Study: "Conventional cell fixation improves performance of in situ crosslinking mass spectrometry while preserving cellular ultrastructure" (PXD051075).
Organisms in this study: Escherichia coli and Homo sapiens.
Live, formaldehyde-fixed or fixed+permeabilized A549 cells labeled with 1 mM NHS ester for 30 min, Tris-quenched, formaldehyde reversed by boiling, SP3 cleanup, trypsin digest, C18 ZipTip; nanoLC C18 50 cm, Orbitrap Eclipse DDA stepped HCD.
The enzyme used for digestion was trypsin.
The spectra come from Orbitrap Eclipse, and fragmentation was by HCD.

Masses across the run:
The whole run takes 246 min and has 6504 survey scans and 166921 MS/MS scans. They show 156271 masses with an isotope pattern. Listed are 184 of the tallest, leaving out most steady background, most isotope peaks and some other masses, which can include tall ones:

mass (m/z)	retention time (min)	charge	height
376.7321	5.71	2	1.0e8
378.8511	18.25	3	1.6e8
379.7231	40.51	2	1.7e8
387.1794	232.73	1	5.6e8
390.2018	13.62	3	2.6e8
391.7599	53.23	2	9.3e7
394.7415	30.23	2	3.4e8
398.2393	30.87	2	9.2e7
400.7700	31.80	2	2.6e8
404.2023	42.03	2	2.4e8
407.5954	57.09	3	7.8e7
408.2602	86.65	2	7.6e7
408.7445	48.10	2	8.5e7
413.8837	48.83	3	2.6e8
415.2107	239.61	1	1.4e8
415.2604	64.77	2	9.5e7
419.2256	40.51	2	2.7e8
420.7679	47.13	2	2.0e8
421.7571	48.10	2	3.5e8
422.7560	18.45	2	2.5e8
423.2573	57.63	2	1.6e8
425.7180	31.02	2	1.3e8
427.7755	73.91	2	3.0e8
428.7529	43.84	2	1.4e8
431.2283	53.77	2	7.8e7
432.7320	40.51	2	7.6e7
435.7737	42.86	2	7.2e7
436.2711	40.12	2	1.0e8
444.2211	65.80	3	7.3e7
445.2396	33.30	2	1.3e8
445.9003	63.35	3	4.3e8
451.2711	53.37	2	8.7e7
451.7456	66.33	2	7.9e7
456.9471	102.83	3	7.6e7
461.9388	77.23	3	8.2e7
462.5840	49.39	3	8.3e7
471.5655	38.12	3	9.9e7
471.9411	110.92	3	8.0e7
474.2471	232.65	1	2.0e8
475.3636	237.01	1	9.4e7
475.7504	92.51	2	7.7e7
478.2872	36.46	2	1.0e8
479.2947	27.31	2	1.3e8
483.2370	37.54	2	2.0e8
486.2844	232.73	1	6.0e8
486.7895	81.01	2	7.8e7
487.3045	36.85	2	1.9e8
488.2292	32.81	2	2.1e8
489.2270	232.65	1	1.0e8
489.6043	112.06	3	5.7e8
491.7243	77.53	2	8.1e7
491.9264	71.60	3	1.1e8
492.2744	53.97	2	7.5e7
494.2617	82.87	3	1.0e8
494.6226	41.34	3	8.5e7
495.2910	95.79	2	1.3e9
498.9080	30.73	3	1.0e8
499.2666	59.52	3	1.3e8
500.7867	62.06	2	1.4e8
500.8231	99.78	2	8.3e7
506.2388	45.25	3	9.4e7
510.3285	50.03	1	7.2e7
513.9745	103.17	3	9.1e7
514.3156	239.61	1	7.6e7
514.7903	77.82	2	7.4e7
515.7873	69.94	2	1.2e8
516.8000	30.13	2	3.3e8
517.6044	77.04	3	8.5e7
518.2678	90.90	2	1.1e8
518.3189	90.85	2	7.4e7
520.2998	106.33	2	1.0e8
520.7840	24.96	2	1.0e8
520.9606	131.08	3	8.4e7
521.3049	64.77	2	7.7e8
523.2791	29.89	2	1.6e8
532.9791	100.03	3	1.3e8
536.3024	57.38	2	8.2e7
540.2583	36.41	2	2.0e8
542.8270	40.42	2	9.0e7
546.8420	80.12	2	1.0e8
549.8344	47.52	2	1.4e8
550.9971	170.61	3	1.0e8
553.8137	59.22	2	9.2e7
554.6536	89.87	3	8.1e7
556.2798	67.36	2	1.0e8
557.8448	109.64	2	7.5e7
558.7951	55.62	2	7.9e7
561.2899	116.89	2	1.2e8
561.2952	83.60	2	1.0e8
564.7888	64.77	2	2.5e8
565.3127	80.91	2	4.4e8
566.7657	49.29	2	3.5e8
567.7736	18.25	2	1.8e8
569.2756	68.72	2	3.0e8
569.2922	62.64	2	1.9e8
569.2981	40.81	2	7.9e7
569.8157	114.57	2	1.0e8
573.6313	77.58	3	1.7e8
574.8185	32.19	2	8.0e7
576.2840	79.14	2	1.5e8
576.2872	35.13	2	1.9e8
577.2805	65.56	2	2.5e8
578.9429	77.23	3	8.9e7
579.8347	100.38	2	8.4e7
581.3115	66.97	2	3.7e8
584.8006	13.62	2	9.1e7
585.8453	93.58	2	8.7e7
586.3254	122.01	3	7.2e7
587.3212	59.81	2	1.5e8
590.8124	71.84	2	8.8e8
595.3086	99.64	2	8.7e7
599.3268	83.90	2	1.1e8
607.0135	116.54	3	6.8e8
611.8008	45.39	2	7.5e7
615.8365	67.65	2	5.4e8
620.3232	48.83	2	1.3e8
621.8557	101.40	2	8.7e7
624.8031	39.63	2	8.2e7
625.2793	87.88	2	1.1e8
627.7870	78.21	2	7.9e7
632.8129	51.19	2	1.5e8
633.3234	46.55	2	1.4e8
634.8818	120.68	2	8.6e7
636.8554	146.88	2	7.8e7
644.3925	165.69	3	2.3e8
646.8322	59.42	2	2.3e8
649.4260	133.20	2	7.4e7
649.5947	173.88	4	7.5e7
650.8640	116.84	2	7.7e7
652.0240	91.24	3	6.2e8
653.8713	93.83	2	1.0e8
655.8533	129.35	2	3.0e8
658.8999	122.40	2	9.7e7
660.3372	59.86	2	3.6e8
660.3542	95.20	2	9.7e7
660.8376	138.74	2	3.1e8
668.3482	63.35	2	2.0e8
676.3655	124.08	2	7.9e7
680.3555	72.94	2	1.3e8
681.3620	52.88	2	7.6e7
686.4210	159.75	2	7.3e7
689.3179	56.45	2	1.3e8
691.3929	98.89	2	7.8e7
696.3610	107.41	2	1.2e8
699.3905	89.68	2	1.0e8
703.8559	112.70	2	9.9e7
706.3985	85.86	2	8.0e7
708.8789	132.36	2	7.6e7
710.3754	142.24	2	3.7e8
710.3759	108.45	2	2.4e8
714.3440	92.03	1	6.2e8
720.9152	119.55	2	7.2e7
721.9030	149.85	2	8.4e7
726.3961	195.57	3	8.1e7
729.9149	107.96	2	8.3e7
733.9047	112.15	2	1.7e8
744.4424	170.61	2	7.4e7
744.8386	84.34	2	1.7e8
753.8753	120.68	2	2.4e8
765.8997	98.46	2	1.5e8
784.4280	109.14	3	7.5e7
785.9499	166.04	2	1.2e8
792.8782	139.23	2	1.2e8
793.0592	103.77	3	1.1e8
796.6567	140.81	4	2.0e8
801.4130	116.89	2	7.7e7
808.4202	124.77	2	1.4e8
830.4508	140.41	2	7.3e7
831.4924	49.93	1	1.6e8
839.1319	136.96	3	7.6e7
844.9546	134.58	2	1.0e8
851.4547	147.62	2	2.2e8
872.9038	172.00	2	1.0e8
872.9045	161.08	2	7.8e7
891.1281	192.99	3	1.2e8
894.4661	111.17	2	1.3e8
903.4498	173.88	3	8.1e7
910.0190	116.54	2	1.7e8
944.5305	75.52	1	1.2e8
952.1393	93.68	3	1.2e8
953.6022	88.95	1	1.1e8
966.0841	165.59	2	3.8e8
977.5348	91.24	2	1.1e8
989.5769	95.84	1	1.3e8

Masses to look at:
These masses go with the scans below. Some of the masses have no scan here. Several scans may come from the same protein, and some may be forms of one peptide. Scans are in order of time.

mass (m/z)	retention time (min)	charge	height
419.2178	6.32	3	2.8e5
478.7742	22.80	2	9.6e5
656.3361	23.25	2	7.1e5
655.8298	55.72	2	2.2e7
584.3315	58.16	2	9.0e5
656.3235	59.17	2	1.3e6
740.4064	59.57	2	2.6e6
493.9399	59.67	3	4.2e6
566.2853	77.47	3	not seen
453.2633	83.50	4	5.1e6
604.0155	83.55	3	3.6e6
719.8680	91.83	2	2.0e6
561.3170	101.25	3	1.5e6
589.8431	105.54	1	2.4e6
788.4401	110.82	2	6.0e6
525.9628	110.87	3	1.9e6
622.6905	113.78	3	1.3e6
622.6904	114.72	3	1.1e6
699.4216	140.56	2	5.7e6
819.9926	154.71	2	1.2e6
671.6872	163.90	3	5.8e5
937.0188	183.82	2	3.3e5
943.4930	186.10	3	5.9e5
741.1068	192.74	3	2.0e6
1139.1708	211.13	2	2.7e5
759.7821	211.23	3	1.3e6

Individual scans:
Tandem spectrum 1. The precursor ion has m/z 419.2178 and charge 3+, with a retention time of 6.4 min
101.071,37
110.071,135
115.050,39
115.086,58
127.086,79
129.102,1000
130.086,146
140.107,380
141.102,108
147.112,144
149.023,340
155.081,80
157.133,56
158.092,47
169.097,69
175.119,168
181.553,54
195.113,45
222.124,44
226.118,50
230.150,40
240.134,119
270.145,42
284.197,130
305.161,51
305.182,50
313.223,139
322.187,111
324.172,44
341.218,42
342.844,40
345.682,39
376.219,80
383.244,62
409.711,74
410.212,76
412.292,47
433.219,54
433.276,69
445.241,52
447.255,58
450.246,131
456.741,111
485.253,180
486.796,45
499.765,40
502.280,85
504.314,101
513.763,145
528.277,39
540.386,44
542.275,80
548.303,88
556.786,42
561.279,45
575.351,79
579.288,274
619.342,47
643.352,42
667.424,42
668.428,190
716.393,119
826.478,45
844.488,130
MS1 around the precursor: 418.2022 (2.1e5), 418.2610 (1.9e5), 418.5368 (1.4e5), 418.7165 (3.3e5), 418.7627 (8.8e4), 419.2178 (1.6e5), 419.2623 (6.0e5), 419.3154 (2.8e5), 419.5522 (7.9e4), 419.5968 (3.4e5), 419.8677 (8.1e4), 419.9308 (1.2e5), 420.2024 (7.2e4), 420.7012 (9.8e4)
Peptide matches:
#1 GPAASTQEKNPR - strong
Marked peaks: y1 = 175.119, y10-H2O²⁺ = 542.275, b2 = 155.081, a2 = 127.086, b3 = 226.118, y1-NH3 = 158.092, y5 = 643.352, immonium Q = 101.071

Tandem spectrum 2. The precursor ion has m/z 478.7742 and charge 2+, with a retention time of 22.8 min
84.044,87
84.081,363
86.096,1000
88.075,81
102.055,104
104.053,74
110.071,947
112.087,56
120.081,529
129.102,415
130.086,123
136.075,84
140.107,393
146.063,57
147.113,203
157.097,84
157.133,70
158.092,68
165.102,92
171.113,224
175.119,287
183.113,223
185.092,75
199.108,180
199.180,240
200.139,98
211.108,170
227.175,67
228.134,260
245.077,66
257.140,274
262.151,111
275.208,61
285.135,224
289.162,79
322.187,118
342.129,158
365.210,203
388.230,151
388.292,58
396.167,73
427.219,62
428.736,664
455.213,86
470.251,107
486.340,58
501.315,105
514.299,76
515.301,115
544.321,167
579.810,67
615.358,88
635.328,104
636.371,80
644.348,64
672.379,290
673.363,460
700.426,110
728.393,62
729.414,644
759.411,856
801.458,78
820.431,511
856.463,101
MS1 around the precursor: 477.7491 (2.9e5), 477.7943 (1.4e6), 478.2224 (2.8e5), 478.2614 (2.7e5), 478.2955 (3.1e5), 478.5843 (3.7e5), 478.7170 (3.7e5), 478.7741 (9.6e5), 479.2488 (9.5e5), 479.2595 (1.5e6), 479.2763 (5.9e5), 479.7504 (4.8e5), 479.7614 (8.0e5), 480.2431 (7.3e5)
Peptide matches:
#1 LNPEDIKK - very strong
Marked peaks: immonium L/I = 86.096, y6 = 729.414, y1-H2O = 129.102, immonium K-NH3 = 84.081, b2 = 228.134, y1 = 147.113, y6²⁺ = 365.210, b2-NH3 = 211.108, internal PED = 342.129, y1-NH3 = 130.086, immonium E = 102.055, a2 = 200.139, immonium E-H2O = 84.044, internal PEDI = 455.213, y2 = 275.208, y3 = 388.292
Further peaks fit a co-eluting peptide: TPSGNLVNR, 2+, precursor 479.26. Ions: y1 = 175.119, b2 = 199.108, y2 = 289.162, y3 = 388.230, y4 = 501.315, y5 = 615.358, y6 = 672.379, y7 = 759.411, y8 = 856.463

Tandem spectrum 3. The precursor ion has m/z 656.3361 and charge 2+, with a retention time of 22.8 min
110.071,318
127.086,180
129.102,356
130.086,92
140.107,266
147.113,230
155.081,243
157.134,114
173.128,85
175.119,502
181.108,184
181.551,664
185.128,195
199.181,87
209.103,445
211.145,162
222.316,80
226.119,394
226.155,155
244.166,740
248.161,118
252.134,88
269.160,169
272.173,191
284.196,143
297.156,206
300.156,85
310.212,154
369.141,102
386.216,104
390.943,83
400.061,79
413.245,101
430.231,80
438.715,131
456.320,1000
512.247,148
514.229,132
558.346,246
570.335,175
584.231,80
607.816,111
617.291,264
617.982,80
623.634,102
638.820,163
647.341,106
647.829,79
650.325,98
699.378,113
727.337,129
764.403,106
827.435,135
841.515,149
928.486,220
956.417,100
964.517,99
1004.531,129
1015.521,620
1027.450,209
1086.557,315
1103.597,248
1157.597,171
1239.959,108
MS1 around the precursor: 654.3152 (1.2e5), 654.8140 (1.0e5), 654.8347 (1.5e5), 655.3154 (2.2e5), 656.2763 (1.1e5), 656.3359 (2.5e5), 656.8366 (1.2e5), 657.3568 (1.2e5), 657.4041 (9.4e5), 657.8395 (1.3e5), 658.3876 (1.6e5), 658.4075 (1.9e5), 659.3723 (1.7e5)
Relative to scan 1, the neutral mass is about 56.03 Da heavier. The peaks in common include that scan's b2, b3 and y1. Shifted by that mass: that scan's y5 to 699.378.
Peptide matches:
#1 GPAASTQEK(prop)NPR - strong
Marked peaks: y8 = 1015.521, y1 = 175.119, b3 = 226.119, y9 = 1086.557, b2 = 155.081, y7 = 928.486, b4 = 297.156, y2 = 272.173, a2 = 127.086, y4 = 570.335, y10 = 1157.597, a4 = 269.160, b10-NH3²⁺ = 512.247, y6 = 827.435, y5 = 699.378, prec-H2O²⁺ = 647.341, y3 = 386.216, prec-NH3²⁺ = 647.829

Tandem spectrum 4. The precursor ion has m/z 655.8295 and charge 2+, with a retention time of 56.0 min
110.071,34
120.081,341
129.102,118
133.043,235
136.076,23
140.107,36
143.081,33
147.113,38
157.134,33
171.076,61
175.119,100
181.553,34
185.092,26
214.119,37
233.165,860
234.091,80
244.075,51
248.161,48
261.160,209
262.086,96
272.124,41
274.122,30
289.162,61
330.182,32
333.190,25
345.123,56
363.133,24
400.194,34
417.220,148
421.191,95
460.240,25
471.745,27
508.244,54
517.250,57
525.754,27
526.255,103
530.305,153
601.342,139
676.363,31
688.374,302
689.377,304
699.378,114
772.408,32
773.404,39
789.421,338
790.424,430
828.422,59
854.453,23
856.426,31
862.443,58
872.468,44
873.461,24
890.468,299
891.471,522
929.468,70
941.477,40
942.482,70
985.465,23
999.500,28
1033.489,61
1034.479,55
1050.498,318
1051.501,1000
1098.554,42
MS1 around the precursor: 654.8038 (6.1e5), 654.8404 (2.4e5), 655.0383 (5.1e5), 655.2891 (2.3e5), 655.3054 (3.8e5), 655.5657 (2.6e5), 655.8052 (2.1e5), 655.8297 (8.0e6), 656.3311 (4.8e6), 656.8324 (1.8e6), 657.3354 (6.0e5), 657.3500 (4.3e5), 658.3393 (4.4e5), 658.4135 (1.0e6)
Peptide matches:
#1 FIC(cam)TTSAIQNR - very strong
Marked peaks: a2 = 233.165, immonium F = 120.081, y7 = 789.421, y9 = 1050.498, y6 = 688.374, y8 = 890.468, immonium C(cam) = 133.043, b2 = 261.160, y4 = 530.305, y3 = 417.220, y5 = 601.342, y1 = 175.119, internal C(cam)T = 262.086, b3 = 421.191, internal C(cam)T-CO = 234.091, y2 = 289.162, internal C(cam)TT-H2O = 345.123, internal C(cam)T-H2O = 244.075, y3-NH3 = 400.194, internal IC(cam) = 274.122, y9²⁺ = 525.754, internal C(cam)TT = 363.133

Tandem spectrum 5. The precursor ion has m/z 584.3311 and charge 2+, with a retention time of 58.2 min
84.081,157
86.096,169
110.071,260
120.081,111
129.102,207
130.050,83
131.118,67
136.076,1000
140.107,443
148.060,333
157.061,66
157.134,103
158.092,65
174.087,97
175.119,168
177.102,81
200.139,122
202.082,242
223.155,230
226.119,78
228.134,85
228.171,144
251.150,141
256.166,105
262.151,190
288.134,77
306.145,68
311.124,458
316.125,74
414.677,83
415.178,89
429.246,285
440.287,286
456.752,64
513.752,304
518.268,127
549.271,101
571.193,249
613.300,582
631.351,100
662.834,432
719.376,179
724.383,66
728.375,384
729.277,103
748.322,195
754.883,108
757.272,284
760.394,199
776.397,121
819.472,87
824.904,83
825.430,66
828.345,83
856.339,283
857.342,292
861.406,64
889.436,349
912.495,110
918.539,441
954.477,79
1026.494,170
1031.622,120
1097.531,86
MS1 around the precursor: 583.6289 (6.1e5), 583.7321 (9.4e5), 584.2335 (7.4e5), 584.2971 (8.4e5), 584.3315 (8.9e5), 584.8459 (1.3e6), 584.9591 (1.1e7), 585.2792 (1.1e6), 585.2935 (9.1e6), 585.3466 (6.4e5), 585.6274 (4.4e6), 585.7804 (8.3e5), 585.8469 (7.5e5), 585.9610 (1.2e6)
Peptide matches:
#1 K(prop)AK(prop)PAMPQGK - very weak
Marked peaks: y7 = 728.375, b3 = 440.287, y4 = 429.246, y1-H2O = 129.102, immonium K-NH3 = 84.081, a2 = 228.171, y8 = 912.495, b2 = 256.166, a1 = 157.134, y8²⁺ = 456.752

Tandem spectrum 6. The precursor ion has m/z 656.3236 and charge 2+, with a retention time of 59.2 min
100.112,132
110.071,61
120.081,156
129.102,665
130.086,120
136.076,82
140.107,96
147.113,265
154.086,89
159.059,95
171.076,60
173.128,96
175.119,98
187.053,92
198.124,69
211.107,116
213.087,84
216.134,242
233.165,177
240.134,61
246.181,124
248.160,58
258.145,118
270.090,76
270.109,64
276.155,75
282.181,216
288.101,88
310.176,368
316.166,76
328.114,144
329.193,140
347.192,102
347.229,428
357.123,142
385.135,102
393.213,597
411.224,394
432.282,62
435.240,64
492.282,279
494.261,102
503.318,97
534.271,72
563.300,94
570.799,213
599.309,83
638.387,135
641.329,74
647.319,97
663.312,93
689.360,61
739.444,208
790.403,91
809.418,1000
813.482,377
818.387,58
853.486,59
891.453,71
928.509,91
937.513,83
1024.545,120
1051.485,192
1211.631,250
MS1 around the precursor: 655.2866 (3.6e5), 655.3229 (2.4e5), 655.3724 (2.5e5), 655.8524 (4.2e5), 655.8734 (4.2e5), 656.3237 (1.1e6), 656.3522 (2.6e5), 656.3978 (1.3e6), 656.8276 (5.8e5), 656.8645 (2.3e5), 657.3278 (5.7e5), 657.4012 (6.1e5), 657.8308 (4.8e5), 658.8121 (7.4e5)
Relative to scan 4, this peptide measures about 0.99 Da heavier. The peaks in common include that scan's y1. Shifted by that mass: that scan's y6 to 689.360, y7 to 790.403, y8 to 891.453, y9 to 1051.485.
Peptide matches:
#1 FIC(cam)TTSAIQN(deam)R - weak
#2 IFC(cam)NAPDFISK - very weak
#3 FIC(cam)TTSAIQ(deam)NR - very weak
Marked peaks for the leading candidate: y9 = 1051.485, a2 = 233.165, immonium F = 120.081, y1 = 175.119, prec-H2O²⁺ = 647.319, y7 = 790.403, y8 = 891.453, y6 = 689.360

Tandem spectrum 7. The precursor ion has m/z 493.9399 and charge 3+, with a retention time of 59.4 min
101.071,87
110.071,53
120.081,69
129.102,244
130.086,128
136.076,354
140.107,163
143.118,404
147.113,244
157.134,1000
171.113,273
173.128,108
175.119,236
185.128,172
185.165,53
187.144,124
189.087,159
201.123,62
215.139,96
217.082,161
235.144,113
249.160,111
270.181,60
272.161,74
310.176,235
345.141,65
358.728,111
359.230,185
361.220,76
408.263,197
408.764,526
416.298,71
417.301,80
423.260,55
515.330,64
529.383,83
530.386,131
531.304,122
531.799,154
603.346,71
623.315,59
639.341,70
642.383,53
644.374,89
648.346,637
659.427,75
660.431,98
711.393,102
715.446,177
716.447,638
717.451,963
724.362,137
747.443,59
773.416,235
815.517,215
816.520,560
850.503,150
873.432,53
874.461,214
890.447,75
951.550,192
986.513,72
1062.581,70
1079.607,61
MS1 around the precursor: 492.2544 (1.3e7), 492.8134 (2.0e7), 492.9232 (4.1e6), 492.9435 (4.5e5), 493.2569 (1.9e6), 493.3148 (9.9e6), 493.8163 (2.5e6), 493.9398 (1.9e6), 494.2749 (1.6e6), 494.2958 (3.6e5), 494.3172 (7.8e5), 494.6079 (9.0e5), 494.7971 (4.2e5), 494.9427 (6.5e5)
Peptide matches:
#1 AISEQTGKELLYK - very strong
Marked peaks: a2 = 157.134, y11²⁺ = 648.346, immonium Y = 136.076, y1 = 147.113, y1-H2O = 129.102, y2 = 310.176, y8 = 951.550, b2 = 185.128, y9-NH3²⁺ = 531.799, y7 = 850.503, y1-NH3 = 130.086, y9-H2O²⁺ = 531.304, immonium Q = 101.071, b3 = 272.161, y9-NH3 = 1062.581, y11-H2O²⁺ = 639.341, internal SEQ = 345.141, y9 = 1079.607, y3 = 423.260
Further peaks fit a co-eluting peptide: GLVGEIIKR, 2+, precursor 492.81. Ions: b2 = 171.113, y1 = 175.119, b3 = 270.181, y3 = 416.298, y4 = 529.383, y6 = 715.446

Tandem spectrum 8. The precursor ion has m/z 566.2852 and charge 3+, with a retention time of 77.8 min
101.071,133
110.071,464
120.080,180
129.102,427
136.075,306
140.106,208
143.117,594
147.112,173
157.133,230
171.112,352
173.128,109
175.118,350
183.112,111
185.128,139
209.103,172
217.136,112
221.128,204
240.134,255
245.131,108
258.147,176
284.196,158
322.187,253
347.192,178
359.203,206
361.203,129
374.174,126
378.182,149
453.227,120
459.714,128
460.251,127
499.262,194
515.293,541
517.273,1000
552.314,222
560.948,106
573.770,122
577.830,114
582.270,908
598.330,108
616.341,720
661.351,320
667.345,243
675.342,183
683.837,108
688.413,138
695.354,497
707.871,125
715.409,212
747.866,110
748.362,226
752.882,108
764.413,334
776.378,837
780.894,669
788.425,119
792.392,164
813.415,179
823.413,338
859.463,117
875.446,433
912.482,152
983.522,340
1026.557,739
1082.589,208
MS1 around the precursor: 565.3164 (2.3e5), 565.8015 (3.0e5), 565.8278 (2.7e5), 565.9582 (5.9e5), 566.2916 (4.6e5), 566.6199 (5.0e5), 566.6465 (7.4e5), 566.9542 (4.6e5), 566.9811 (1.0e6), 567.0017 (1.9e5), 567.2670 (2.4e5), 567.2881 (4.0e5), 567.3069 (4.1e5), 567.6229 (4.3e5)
Peptide matches: no reliable match

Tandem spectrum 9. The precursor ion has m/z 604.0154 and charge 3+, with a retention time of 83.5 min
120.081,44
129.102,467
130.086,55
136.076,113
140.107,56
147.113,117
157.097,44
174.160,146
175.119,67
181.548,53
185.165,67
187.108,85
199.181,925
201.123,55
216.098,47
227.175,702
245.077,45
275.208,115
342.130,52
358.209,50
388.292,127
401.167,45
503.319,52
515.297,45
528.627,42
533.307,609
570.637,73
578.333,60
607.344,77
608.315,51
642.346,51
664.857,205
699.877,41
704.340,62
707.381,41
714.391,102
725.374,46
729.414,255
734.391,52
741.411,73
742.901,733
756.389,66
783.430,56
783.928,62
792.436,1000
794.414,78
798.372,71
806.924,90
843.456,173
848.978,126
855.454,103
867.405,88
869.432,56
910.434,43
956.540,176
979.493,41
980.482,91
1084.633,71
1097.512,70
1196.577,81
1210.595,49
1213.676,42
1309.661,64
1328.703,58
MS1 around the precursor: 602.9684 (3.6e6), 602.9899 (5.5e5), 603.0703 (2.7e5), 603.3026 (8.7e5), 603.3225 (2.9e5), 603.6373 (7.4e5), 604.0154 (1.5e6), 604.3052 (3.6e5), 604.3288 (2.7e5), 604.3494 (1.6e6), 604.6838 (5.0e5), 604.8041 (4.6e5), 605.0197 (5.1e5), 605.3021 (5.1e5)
Against scan 2, this peptide measures about 853.49 Da heavier. The peaks in common include scan 2's y1, y2, y3 and y6.
Peptide matches:
#1 LLVGVDEKLNPEDIKK - very strong
Marked peaks: y14²⁺ = 792.436, a2 = 199.181, y13²⁺ = 742.901, b2 = 227.175, y1-H2O = 129.102, y6 = 729.414, y11²⁺ = 664.857, y8 = 956.540, y7 = 843.456, y3 = 388.292, y15²⁺ = 848.978, y1 = 147.113, y2 = 275.208, y12²⁺ = 714.391, y10²⁺ = 607.344, y9 = 1084.633, y14-NH3²⁺ = 783.928, y11 = 1328.703, y14-H2O²⁺ = 783.430, y1-NH3 = 130.086, y13-NH3²⁺ = 734.391, y4 = 503.319, internal PED = 342.130, internal DE = 245.077, internal GVDE = 401.167, internal VG = 157.097, y14³⁺ = 528.627, y10 = 1213.676

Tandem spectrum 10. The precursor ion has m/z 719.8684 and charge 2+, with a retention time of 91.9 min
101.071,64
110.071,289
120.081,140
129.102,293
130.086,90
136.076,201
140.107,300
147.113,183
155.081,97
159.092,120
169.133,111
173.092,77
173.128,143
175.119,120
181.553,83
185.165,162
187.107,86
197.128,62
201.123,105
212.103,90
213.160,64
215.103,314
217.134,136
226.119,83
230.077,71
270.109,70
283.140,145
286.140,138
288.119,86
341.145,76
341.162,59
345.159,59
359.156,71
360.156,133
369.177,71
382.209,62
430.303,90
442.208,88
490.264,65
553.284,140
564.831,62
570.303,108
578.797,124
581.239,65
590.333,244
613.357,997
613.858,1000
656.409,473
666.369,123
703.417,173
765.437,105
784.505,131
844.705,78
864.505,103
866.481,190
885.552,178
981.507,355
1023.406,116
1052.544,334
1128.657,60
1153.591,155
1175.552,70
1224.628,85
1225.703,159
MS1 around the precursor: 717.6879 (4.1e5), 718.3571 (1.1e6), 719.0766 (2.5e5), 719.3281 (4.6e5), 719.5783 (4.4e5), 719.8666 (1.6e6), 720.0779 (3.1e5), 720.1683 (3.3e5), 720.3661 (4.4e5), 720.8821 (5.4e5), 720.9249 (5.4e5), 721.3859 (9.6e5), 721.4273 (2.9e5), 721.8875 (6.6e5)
Peptide matches:
#1 VDATADYIC(cam)K(prop)VK - strong
Marked peaks: y7 = 981.507, y8 = 1052.544, b2 = 215.103, y1-H2O = 129.102, y4 = 590.333, immonium Y = 136.076, y6 = 866.481, y1 = 147.113, y5 = 703.417, y9 = 1153.591, b3 = 286.140, y3 = 430.303, y1-NH3 = 130.086, internal DAT = 288.119, a2 = 187.107, y10 = 1224.628, b4-H2O = 369.177, internal DATA = 359.156, internal DAT-H2O = 270.109

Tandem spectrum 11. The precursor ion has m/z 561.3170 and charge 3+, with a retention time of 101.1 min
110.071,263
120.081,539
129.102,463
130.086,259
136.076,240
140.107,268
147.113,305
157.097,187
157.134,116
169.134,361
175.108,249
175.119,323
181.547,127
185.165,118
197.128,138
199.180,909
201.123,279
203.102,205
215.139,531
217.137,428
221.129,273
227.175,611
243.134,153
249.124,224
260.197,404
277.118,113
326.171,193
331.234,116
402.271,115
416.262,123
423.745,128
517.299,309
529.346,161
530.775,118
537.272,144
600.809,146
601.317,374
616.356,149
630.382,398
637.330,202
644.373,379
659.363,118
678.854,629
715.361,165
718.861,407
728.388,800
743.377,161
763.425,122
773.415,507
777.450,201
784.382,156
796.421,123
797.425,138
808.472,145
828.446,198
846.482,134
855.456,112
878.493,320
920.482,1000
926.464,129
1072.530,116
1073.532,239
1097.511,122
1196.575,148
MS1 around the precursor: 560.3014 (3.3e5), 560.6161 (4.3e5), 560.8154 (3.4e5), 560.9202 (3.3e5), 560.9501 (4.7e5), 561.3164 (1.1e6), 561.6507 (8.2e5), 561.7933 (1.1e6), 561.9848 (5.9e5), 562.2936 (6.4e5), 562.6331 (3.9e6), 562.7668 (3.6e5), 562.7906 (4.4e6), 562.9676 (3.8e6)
Against scan 9, this peptide measures about 128.10 Da lighter. The peaks in common include that scan's b2 and y1. Moved by the same mass, divided by the ion's charge: that scan's y3 to 260.197 (y2 here), y6 to 601.317 (y5 here), y7 to 715.361 (y6 here), y8 to 828.446 (y7 here), y11²⁺ to 600.809 (y10²⁺ here).
Peptide matches:
#1 LLVGVDEKLNPEDIK - very strong
Marked peaks: a2 = 199.180, y13²⁺ = 728.388, y12²⁺ = 678.854, b2 = 227.175, y1-H2O = 129.102, y2 = 260.197, y5 = 601.317, y1 = 147.113, y1-NH3 = 130.086, y7 = 828.446, y6 = 715.361, y10²⁺ = 600.809
Further peaks fit a co-eluting peptide: TTFEDLIQR, 2+, precursor 561.79. Ions: y1 = 175.119, b2 = 203.102, y3 = 416.262, y4 = 529.346, y5 = 644.373, y6 = 773.415, y7 = 920.482

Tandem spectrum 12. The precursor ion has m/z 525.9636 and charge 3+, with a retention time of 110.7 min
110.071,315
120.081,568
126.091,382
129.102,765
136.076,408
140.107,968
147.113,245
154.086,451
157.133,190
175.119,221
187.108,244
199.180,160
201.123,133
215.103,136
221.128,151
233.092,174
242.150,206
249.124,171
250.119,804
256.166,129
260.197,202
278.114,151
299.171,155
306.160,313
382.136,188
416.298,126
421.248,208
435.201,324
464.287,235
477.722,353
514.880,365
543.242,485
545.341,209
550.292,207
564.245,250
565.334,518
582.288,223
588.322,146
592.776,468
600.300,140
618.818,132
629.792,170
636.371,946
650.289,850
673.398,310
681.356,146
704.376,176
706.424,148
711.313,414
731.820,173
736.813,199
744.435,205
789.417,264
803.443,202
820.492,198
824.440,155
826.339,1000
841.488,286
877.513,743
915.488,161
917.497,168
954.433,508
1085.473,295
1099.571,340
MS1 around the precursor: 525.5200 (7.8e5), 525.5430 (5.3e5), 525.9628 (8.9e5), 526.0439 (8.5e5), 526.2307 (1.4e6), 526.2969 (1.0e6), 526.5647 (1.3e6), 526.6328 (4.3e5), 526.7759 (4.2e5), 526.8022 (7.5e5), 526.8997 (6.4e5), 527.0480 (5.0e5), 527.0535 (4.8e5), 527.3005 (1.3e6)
Peptide matches:
#1 LGQEATVGK(prop)ATGFLK - strong
Marked peaks: y6 = 636.371, y1-H2O = 129.102, y8 = 877.513, immonium F = 120.081, y5 = 565.334, y1 = 147.113, y4 = 464.287, b6-H2O = 582.288, y2 = 260.197, y7 = 820.492, b3 = 299.171, b7-H2O = 681.356, b6 = 600.300

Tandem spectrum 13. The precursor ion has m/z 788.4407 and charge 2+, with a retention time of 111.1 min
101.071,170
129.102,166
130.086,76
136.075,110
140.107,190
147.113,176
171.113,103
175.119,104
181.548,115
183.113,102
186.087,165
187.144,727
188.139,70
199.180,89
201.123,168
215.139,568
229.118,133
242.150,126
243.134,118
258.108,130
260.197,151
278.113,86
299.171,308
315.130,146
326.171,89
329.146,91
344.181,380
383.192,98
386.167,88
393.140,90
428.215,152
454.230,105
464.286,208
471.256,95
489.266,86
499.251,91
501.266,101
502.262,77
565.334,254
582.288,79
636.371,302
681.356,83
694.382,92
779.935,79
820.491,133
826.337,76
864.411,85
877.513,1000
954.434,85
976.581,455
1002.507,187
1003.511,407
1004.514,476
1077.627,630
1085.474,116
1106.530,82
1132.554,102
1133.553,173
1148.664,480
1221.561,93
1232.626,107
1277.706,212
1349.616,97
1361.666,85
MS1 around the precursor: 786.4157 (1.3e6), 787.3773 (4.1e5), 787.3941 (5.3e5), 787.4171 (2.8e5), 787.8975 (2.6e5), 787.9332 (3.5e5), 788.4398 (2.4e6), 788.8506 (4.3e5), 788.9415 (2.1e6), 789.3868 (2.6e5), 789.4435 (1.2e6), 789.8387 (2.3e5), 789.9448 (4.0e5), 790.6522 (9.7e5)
Same neutral mass as scan 12, in a different charge state and at about the same time. The peaks in common include that scan's b3, y1, y2, y4, y5, y6, y7 and y8.
Peptide matches:
#1 LGQEATVGK(prop)ATGFLK - strong
Marked peaks: y8 = 877.513, y10 = 1077.627, y11 = 1148.664, y9 = 976.581, b3 = 299.171, y6 = 636.371, y5 = 565.334, y12 = 1277.706, y4 = 464.286, y1 = 147.113, immonium Q = 101.071, internal TV = 201.123, y1-H2O = 129.102, internal GQ = 186.087, b4 = 428.215, y2 = 260.197, internal GQE = 315.130, y7 = 820.491, internal QE = 258.108, internal GK(prop) = 242.150, b2 = 171.113, internal TV-H2O = 183.113, a5 = 471.256, y13-H2O²⁺ = 694.382, internal QEA = 329.146, b5 = 499.251, internal GQEA = 386.167, b7-H2O = 681.356, b6-H2O = 582.288, y1-NH3 = 130.086

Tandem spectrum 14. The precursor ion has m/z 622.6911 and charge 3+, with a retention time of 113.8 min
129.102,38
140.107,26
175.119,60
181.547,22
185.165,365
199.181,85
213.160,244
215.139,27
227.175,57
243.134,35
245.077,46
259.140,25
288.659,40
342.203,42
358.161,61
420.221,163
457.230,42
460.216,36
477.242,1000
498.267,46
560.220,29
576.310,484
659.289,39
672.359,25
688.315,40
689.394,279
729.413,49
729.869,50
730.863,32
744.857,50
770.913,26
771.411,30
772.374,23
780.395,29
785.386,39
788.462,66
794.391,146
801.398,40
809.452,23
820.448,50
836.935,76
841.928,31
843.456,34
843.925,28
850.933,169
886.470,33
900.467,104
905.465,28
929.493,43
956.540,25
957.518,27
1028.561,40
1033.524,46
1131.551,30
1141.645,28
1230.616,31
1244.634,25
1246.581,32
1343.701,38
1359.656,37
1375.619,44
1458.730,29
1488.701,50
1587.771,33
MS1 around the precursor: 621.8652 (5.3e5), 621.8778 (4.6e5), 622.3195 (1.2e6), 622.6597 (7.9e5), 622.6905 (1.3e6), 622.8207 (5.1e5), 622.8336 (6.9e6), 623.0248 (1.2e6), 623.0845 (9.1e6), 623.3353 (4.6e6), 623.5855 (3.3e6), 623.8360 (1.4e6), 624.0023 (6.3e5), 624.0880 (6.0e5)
Peptide matches:
#1 LLVGVDEK(prop)LNPEDIKK - very weak
Marked peaks: a2 = 199.181, b2 = 227.175, y14²⁺ = 820.448, y6 = 729.413, y1-H2O = 129.102, y7 = 843.456, y13²⁺ isotope = 771.411, y13²⁺ = 770.913, y8 = 956.540

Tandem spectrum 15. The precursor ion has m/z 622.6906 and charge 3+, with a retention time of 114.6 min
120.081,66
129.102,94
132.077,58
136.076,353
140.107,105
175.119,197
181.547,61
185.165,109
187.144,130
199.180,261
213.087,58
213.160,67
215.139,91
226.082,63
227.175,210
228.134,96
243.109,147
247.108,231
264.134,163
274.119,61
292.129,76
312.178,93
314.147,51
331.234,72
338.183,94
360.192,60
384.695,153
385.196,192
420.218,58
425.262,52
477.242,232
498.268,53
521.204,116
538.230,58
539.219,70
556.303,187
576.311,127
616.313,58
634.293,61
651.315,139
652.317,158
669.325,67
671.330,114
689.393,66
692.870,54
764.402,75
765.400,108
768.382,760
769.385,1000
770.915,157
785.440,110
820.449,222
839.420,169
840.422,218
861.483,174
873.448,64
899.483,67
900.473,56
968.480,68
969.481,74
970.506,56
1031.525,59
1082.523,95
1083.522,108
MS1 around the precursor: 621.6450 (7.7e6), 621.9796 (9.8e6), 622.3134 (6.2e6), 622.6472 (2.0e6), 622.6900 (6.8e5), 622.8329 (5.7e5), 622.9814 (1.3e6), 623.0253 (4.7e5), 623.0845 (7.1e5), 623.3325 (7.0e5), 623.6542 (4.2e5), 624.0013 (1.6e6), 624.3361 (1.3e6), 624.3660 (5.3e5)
Peptide matches:
#1 LLVGVDEKLNPEDIK(prop)K - very weak
#2 LLVGVDEKLNPEDIKK(prop) - very weak
The doubt is over which residue is modified.
Marked peaks for the leading candidate: a2 = 199.180, y14²⁺ = 820.449, b2 = 227.175, y13²⁺ = 770.915, y6 = 785.440, y1-H2O = 129.102, y2 = 331.234, y7 = 899.483, y11²⁺ = 692.870

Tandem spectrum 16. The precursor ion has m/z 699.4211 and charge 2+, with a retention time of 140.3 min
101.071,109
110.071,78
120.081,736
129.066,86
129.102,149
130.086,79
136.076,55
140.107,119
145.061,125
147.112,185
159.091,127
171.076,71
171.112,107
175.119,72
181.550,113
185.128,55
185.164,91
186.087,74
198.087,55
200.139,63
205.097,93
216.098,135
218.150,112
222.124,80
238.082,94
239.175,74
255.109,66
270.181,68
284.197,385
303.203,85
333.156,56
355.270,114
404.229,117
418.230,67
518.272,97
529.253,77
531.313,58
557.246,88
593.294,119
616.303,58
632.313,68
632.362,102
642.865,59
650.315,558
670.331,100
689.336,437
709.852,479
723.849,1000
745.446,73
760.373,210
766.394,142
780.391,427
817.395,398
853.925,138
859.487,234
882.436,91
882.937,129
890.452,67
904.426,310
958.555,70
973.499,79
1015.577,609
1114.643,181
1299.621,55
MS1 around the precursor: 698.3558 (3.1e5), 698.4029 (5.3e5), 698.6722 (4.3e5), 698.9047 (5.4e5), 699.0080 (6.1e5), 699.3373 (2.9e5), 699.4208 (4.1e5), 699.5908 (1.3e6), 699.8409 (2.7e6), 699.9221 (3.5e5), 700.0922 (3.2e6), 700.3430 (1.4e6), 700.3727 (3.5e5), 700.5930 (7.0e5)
Peptide matches:
#1 LGLVGVNLTLDGVK - very strong
Marked peaks: y10 = 1015.577, b3 = 284.197, y8 = 859.487, y1 = 147.112, y11 = 1114.643, y1-H2O = 129.102, b2 = 171.112, y6 = 632.362, y3 = 303.203, y1-NH3 = 130.086, y7 = 745.446, y9 = 958.555, internal GLV = 270.181, y4 = 418.230, y5 = 531.313
Further peaks fit a co-eluting peptide: SGAFGHLFRPDNFIFGQSGAGNNWAK, 4+, precursor 699.59. Ions: b2 = 145.061, b3 = 216.098, y2 = 218.150, y3 = 404.229, y4 = 518.272, b6 = 557.246, y5 = 632.313, b7 = 670.331, y6 = 689.336, y7 = 760.373, b8 = 817.395, y9 = 904.426, b9 = 973.499, b12 = 1299.621

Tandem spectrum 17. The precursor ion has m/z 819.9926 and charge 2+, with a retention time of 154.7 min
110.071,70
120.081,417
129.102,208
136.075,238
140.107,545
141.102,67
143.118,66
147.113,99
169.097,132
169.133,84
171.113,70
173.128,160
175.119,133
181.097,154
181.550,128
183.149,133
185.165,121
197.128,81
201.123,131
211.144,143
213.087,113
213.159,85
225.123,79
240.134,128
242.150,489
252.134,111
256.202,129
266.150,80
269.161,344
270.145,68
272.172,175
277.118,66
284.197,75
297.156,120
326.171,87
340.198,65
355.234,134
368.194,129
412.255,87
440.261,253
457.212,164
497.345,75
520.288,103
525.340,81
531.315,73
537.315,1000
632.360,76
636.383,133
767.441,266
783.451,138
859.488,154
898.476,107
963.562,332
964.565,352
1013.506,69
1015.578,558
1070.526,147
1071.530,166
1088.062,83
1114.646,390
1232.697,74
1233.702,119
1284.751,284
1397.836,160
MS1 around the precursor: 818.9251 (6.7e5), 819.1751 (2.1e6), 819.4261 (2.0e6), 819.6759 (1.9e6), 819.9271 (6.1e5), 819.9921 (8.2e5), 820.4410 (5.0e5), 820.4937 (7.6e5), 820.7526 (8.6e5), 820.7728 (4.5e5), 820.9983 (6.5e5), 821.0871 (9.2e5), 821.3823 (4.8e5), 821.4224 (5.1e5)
Against scan 16, the neutral mass is about 241.14 Da heavier. Shared peaks include scan 16's y1, y5, y6, y8, y10 and y11. Shifted by that mass: scan 16's b2 to 412.255 (b4 here), b3 to 525.340 (b5 here).
Peptide matches:
#1 GK(prop)LGLVGVNLTLDGVK - strong
Marked peaks: y10 = 1015.578, b2 = 242.150, y11 = 1114.646, y13 = 1284.751, y1-H2O = 129.102, y14 = 1397.836, y8 = 859.488, b3 = 355.234, y1 = 147.113, b4 = 412.255, b5 = 525.340, b2-NH3 = 225.123, y6 = 632.360, internal LGL = 284.197, a5 = 497.345, y5 = 531.315

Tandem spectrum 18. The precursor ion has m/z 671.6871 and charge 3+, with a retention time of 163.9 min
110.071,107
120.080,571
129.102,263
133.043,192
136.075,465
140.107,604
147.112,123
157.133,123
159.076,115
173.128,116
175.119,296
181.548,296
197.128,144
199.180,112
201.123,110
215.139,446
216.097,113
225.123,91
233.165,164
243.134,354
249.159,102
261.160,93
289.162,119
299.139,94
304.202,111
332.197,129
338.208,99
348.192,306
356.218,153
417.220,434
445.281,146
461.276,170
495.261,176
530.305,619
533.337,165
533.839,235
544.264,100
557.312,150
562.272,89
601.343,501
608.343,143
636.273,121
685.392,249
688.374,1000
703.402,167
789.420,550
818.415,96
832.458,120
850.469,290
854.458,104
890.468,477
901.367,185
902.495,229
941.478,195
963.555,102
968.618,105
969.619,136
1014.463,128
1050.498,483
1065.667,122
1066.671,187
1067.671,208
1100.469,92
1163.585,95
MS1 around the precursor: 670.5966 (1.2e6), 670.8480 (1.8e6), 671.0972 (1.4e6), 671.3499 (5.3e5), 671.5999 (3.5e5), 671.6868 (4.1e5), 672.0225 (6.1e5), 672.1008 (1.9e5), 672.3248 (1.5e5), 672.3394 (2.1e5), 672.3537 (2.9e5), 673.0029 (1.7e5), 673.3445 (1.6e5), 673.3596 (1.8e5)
Relative to scan 4, the neutral mass is about 702.40 Da heavier. Recurring here: that scan's y2, y3, y4, y5, y6, y7, y8 and y9. Shifted by that mass: that scan's b2 to 963.555 (b7 here).
Peptide matches:
#1 ELLYK(prop)FIC(cam)TTSAIQNR - strong
Marked peaks: y6 = 688.374, y4 = 530.305, immonium F = 120.080, y7 = 789.420, y5 = 601.343, y9 = 1050.498, y8 = 890.468, immonium Y = 136.075, a2 = 215.139, y3 = 417.220, b2 = 243.134, internal YK(prop) = 348.192, y1 = 175.119, b6 = 850.469, b5-H2O = 685.392, immonium C(cam) = 133.043, internal YK(prop)F = 495.261, internal LYK(prop) = 461.276, b5 = 703.402, internal FI-CO = 233.165, b3 = 356.218, internal K(prop)FI = 445.281, internal LYK(prop)F = 608.343, internal K(prop)F = 332.197, b6-H2O = 832.458, y2 = 289.162, internal SA = 159.076, internal K(prop)F-CO = 304.202, b7 = 963.555, b3-H2O = 338.208, y10 = 1163.585, internal FI = 261.160, b2-H2O = 225.123

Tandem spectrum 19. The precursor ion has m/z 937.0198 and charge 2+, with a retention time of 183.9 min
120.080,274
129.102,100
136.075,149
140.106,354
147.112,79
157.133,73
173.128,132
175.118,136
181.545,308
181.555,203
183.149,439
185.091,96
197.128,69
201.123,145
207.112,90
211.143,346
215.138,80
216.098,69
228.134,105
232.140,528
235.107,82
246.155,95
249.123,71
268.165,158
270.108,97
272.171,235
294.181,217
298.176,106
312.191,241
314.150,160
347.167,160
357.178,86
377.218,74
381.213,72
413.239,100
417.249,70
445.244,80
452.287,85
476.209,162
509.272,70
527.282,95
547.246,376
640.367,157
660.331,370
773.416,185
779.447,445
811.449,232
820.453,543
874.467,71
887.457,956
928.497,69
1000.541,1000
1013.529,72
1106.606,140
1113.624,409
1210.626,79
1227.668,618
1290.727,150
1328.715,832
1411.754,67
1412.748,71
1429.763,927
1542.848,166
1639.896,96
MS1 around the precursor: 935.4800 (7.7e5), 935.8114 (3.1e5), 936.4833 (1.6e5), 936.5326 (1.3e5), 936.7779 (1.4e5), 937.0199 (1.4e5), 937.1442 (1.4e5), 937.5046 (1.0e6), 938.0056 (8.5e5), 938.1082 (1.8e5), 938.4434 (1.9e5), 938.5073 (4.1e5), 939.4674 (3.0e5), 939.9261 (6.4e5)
Peptide matches:
#1 SIDPGLK(prop)EDTLQFLIK - weak
Marked peaks: y13²⁺ = 779.447, immonium F = 120.080, y10 = 1290.727, b2 = 201.123, y9 = 1106.606, a2 = 173.128, y1-H2O = 129.102, y1 = 147.112, prec-NH3²⁺ = 928.497

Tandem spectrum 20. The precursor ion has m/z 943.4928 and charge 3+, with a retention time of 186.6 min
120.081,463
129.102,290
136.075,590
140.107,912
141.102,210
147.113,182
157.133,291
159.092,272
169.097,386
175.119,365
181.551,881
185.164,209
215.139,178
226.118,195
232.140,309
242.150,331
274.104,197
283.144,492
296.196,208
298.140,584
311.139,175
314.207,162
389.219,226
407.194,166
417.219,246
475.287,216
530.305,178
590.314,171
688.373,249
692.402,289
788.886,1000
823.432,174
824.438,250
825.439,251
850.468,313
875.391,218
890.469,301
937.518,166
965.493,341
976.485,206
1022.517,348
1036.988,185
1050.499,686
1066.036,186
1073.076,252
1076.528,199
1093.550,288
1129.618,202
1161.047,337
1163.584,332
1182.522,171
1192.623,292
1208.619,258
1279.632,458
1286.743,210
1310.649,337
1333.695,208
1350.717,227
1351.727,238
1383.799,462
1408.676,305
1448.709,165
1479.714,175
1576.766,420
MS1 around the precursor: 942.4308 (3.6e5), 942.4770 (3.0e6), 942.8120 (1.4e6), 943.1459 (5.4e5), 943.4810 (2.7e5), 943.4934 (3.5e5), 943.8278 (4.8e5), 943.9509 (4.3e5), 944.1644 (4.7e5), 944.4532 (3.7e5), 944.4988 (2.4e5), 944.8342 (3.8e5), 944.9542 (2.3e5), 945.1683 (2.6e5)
Peptide matches:
#1 AISEQTGKELLYK(cam)FIC(cam)TTSAIQNR - very weak
#2 (cam)-AISEQTGKELLYKFIC(cam)TTSAIQNR - very weak
The doubt is over which residue is modified.
Marked peaks for the leading candidate: y9 = 1050.499, immonium Y = 136.075, immonium F = 120.081, y1 = 175.119, y11 = 1310.649, y10 = 1163.584, y8 = 890.469, a2 = 157.133, b14-H2O²⁺ = 824.438, y6 = 688.373, y3 = 417.219, b12 = 1333.695, y4 = 530.305

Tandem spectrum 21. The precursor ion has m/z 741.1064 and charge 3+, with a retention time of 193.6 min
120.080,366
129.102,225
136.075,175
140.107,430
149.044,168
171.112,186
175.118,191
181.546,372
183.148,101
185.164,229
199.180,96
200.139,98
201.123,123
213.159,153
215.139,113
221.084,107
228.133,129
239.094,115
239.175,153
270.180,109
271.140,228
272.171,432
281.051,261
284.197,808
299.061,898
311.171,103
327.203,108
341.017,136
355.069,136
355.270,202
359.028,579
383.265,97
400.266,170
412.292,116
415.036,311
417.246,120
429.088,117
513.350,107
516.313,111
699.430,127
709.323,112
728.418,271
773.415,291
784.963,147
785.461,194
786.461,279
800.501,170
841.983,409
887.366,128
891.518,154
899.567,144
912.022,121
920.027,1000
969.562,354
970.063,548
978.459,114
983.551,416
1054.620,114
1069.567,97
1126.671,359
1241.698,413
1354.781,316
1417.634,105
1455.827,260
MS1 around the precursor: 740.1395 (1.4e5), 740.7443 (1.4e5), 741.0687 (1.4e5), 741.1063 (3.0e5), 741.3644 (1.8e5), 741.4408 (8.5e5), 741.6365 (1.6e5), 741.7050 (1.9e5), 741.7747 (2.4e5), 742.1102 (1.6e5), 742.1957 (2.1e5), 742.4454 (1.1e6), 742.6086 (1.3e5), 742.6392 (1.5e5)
Compared with scan 16, the neutral mass is about 823.47 Da heavier. Recurring here: scan 16's b2 and b3. Shifted by that mass: scan 16's y3 to 1126.671 (y9 here), y4 to 1241.698 (y10 here), y5 to 1354.781 (y11 here), y6 to 1455.827 (y12 here).
Peptide matches:
#1 LGLVGVNLTLDGVK(prop)SWLKPR - moderate
Marked peaks: y16²⁺ = 920.027, b3 = 284.197, y17²⁺ isotope = 970.063, y2 = 272.171, y10 = 1241.698, y14²⁺ = 841.983, y9 = 1126.671, y17²⁺ = 969.562, y11 = 1354.781, y6 = 786.461, y12²⁺ = 728.418, y12 = 1455.827, internal LV-CO = 185.164, internal GVN = 271.140, a4 = 355.270, y13²⁺ isotope = 785.461, y1 = 175.118, b2 = 171.112, y3 = 400.266, y15²⁺ = 891.518, internal LV = 213.159, y13²⁺ = 784.963, internal NL = 228.133, y5 = 699.430, y19²⁺ = 1054.620, internal LT = 215.139, internal GLV = 270.180, internal VNL = 327.203, y4 = 513.350, internal NL-CO = 200.139, b4 = 383.265

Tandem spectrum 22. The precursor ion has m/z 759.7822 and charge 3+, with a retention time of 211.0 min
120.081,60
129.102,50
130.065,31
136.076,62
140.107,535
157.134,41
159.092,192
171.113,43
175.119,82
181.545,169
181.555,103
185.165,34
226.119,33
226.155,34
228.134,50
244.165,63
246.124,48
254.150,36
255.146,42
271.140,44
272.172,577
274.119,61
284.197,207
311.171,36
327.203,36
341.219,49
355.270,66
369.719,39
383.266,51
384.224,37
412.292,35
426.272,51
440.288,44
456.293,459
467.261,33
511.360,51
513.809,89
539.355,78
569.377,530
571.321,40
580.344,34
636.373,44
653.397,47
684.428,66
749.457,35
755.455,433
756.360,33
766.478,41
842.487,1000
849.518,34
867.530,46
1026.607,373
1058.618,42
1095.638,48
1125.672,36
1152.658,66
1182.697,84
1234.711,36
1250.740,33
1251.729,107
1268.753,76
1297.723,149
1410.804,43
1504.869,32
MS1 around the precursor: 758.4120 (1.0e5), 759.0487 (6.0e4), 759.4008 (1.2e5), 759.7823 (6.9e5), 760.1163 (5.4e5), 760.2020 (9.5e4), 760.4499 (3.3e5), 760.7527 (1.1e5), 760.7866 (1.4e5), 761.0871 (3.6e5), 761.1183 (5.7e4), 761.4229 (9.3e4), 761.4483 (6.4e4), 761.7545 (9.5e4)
Compared with scan 16, the neutral mass is about 879.50 Da heavier. The peaks in common include scan 16's b2 and b3. Shifted by that mass: that scan's y1 to 1026.607 (y7 here), y3 to 1182.697 (y9 here), y4 to 1297.723 (y10 here), y5 to 1410.804 (y11 here).
Peptide matches:
#1 LGLVGVNLTLDGVK(prop)SWLK(prop)PR - strong
Marked peaks: y6 = 842.487, y2 = 272.172, y4 = 569.377, y3 = 456.293, y5 = 755.455, y7 = 1026.607, b3 = 284.197, immonium W = 159.092, y10 = 1297.723, b13 = 1251.729, y7²⁺ = 513.809, y9 = 1182.697, y1 = 175.119, b6 = 539.355, a4 = 355.270, b12 = 1152.658, internal SW = 274.119, a6 = 511.360, b4 = 383.266, internal NL = 228.134, internal GVK(prop) = 341.219, internal SW-CO = 246.124, b11 = 1095.638, b7 = 653.397, b9 = 867.530, b5 = 440.288, internal GVN = 271.140, b7-NH3 = 636.373, b2 = 171.113, y11 = 1410.804, y2-NH3 = 255.146, b8 = 766.478, internal K(prop)SWL = 571.321, y5-NH3²⁺ = 369.719, internal GVNL = 384.224, b13-NH3 = 1234.711, internal VNL = 327.203, y8 = 1125.672, a5 = 412.292, b8-NH3 = 749.457, b9-H2O = 849.518, b15-H2O = 1504.869

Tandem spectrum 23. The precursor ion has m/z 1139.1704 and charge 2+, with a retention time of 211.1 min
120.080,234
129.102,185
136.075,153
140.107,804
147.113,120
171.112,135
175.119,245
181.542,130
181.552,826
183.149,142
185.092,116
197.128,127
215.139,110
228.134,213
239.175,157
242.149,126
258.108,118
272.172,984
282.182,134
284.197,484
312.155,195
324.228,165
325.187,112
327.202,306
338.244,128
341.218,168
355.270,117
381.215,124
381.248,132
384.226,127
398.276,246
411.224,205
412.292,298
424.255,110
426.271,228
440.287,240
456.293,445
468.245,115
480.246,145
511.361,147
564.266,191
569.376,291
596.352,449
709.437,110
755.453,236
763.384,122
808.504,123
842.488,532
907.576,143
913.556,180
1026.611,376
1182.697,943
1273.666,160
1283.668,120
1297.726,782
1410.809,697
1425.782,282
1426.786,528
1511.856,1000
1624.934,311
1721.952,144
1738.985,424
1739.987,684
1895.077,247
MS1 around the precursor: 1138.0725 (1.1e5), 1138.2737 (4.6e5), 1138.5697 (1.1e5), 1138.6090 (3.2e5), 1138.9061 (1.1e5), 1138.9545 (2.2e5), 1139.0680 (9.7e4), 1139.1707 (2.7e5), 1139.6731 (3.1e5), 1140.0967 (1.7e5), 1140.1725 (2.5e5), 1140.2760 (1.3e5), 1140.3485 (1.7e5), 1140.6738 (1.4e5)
The same neutral mass as scan 22, at another charge and at about the same time. Shared peaks include that scan's y3, y4, y5, y6, y7, y9, y10 and y11.
Peptide matches:
#1 LGLVGVNLTLDGVK(prop)SWLK(prop)PR - strong
Marked peaks: y12 = 1511.856, y2 = 272.172, y9 = 1182.697, y10 = 1297.726, y11 = 1410.809, y14 isotope = 1739.987, y6 = 842.488, b3 = 284.197, y3 = 456.293, y14 = 1738.985, y7 = 1026.611, y13 = 1624.934, internal VNL = 327.202, a5 = 412.292, y4 = 569.376, y16 = 1895.077, y1 = 175.119, b5 = 440.287, y5 = 755.453, internal NL = 228.134, internal GVK(prop) = 341.218, y14-NH3 = 1721.952, b2 = 171.112, internal K(prop)P = 282.182, internal LT-H2O = 197.128, internal GVNL = 384.226, internal LT = 215.139

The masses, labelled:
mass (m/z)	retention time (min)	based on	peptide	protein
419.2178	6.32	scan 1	GPAASTQEKNPR	NCAPD2
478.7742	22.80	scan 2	LNPEDIKK	ACLY
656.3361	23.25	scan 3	GPAASTQEK(prop)NPR	NCAPD2
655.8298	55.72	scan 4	FIC(cam)TTSAIQNR	ACLY
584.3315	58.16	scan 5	K(prop)AK(prop)PAMPQGK (only a guess)	a variant or close relative of ACLY, if the peptide is right
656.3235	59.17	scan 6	FIC(cam)TTSAIQN(deam)R (uncertain)	ACLY, if the peptide is right
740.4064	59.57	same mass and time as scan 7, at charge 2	AISEQTGKELLYK	ACLY
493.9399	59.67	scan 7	AISEQTGKELLYK	ACLY
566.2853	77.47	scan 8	not assigned	-
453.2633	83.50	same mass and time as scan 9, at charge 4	LLVGVDEKLNPEDIKK	ACLY
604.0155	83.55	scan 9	LLVGVDEKLNPEDIKK	ACLY
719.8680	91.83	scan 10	VDATADYIC(cam)K(prop)VK	ACLY
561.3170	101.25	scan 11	LLVGVDEKLNPEDIK	ACLY
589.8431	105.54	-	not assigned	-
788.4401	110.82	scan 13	LGQEATVGK(prop)ATGFLK	ACLY
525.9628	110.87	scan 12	LGQEATVGK(prop)ATGFLK	ACLY
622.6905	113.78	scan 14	LLVGVDEK(prop)LNPEDIKK (only a guess)	ACLY, if the peptide is right
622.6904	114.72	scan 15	LLVGVDEKLNPEDIK(prop)K (only a guess)	ACLY, if the peptide is right
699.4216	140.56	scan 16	LGLVGVNLTLDGVK	ACLY
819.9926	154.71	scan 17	GK(prop)LGLVGVNLTLDGVK	ACLY
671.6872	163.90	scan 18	ELLYK(prop)FIC(cam)TTSAIQNR	ACLY
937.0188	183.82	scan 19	SIDPGLK(prop)EDTLQFLIK (only a guess)	NCAPD2, if the peptide is right
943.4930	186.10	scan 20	AISEQTGKELLYK(cam)FIC(cam)TTSAIQNR (only a guess)	ACLY, if the peptide is right
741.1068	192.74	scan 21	LGLVGVNLTLDGVK(prop)SWLKPR (uncertain)	ACLY, if the peptide is right
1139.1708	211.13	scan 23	LGLVGVNLTLDGVK(prop)SWLK(prop)PR	ACLY
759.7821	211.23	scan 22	LGLVGVNLTLDGVK(prop)SWLK(prop)PR	ACLY

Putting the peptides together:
- Scans 2, 4, 7, 9, 10, 11, 12, 13, 16, 17, 18, 22 and 23: 11 peptides of ATP-citrate synthase (ACLY, P53396). These scans cover residues 5-28, 67-103, 152-167 and 221-232 of its 1101 residues. Scans 5, 6, 14, 15, 20 and 21 may belong here too.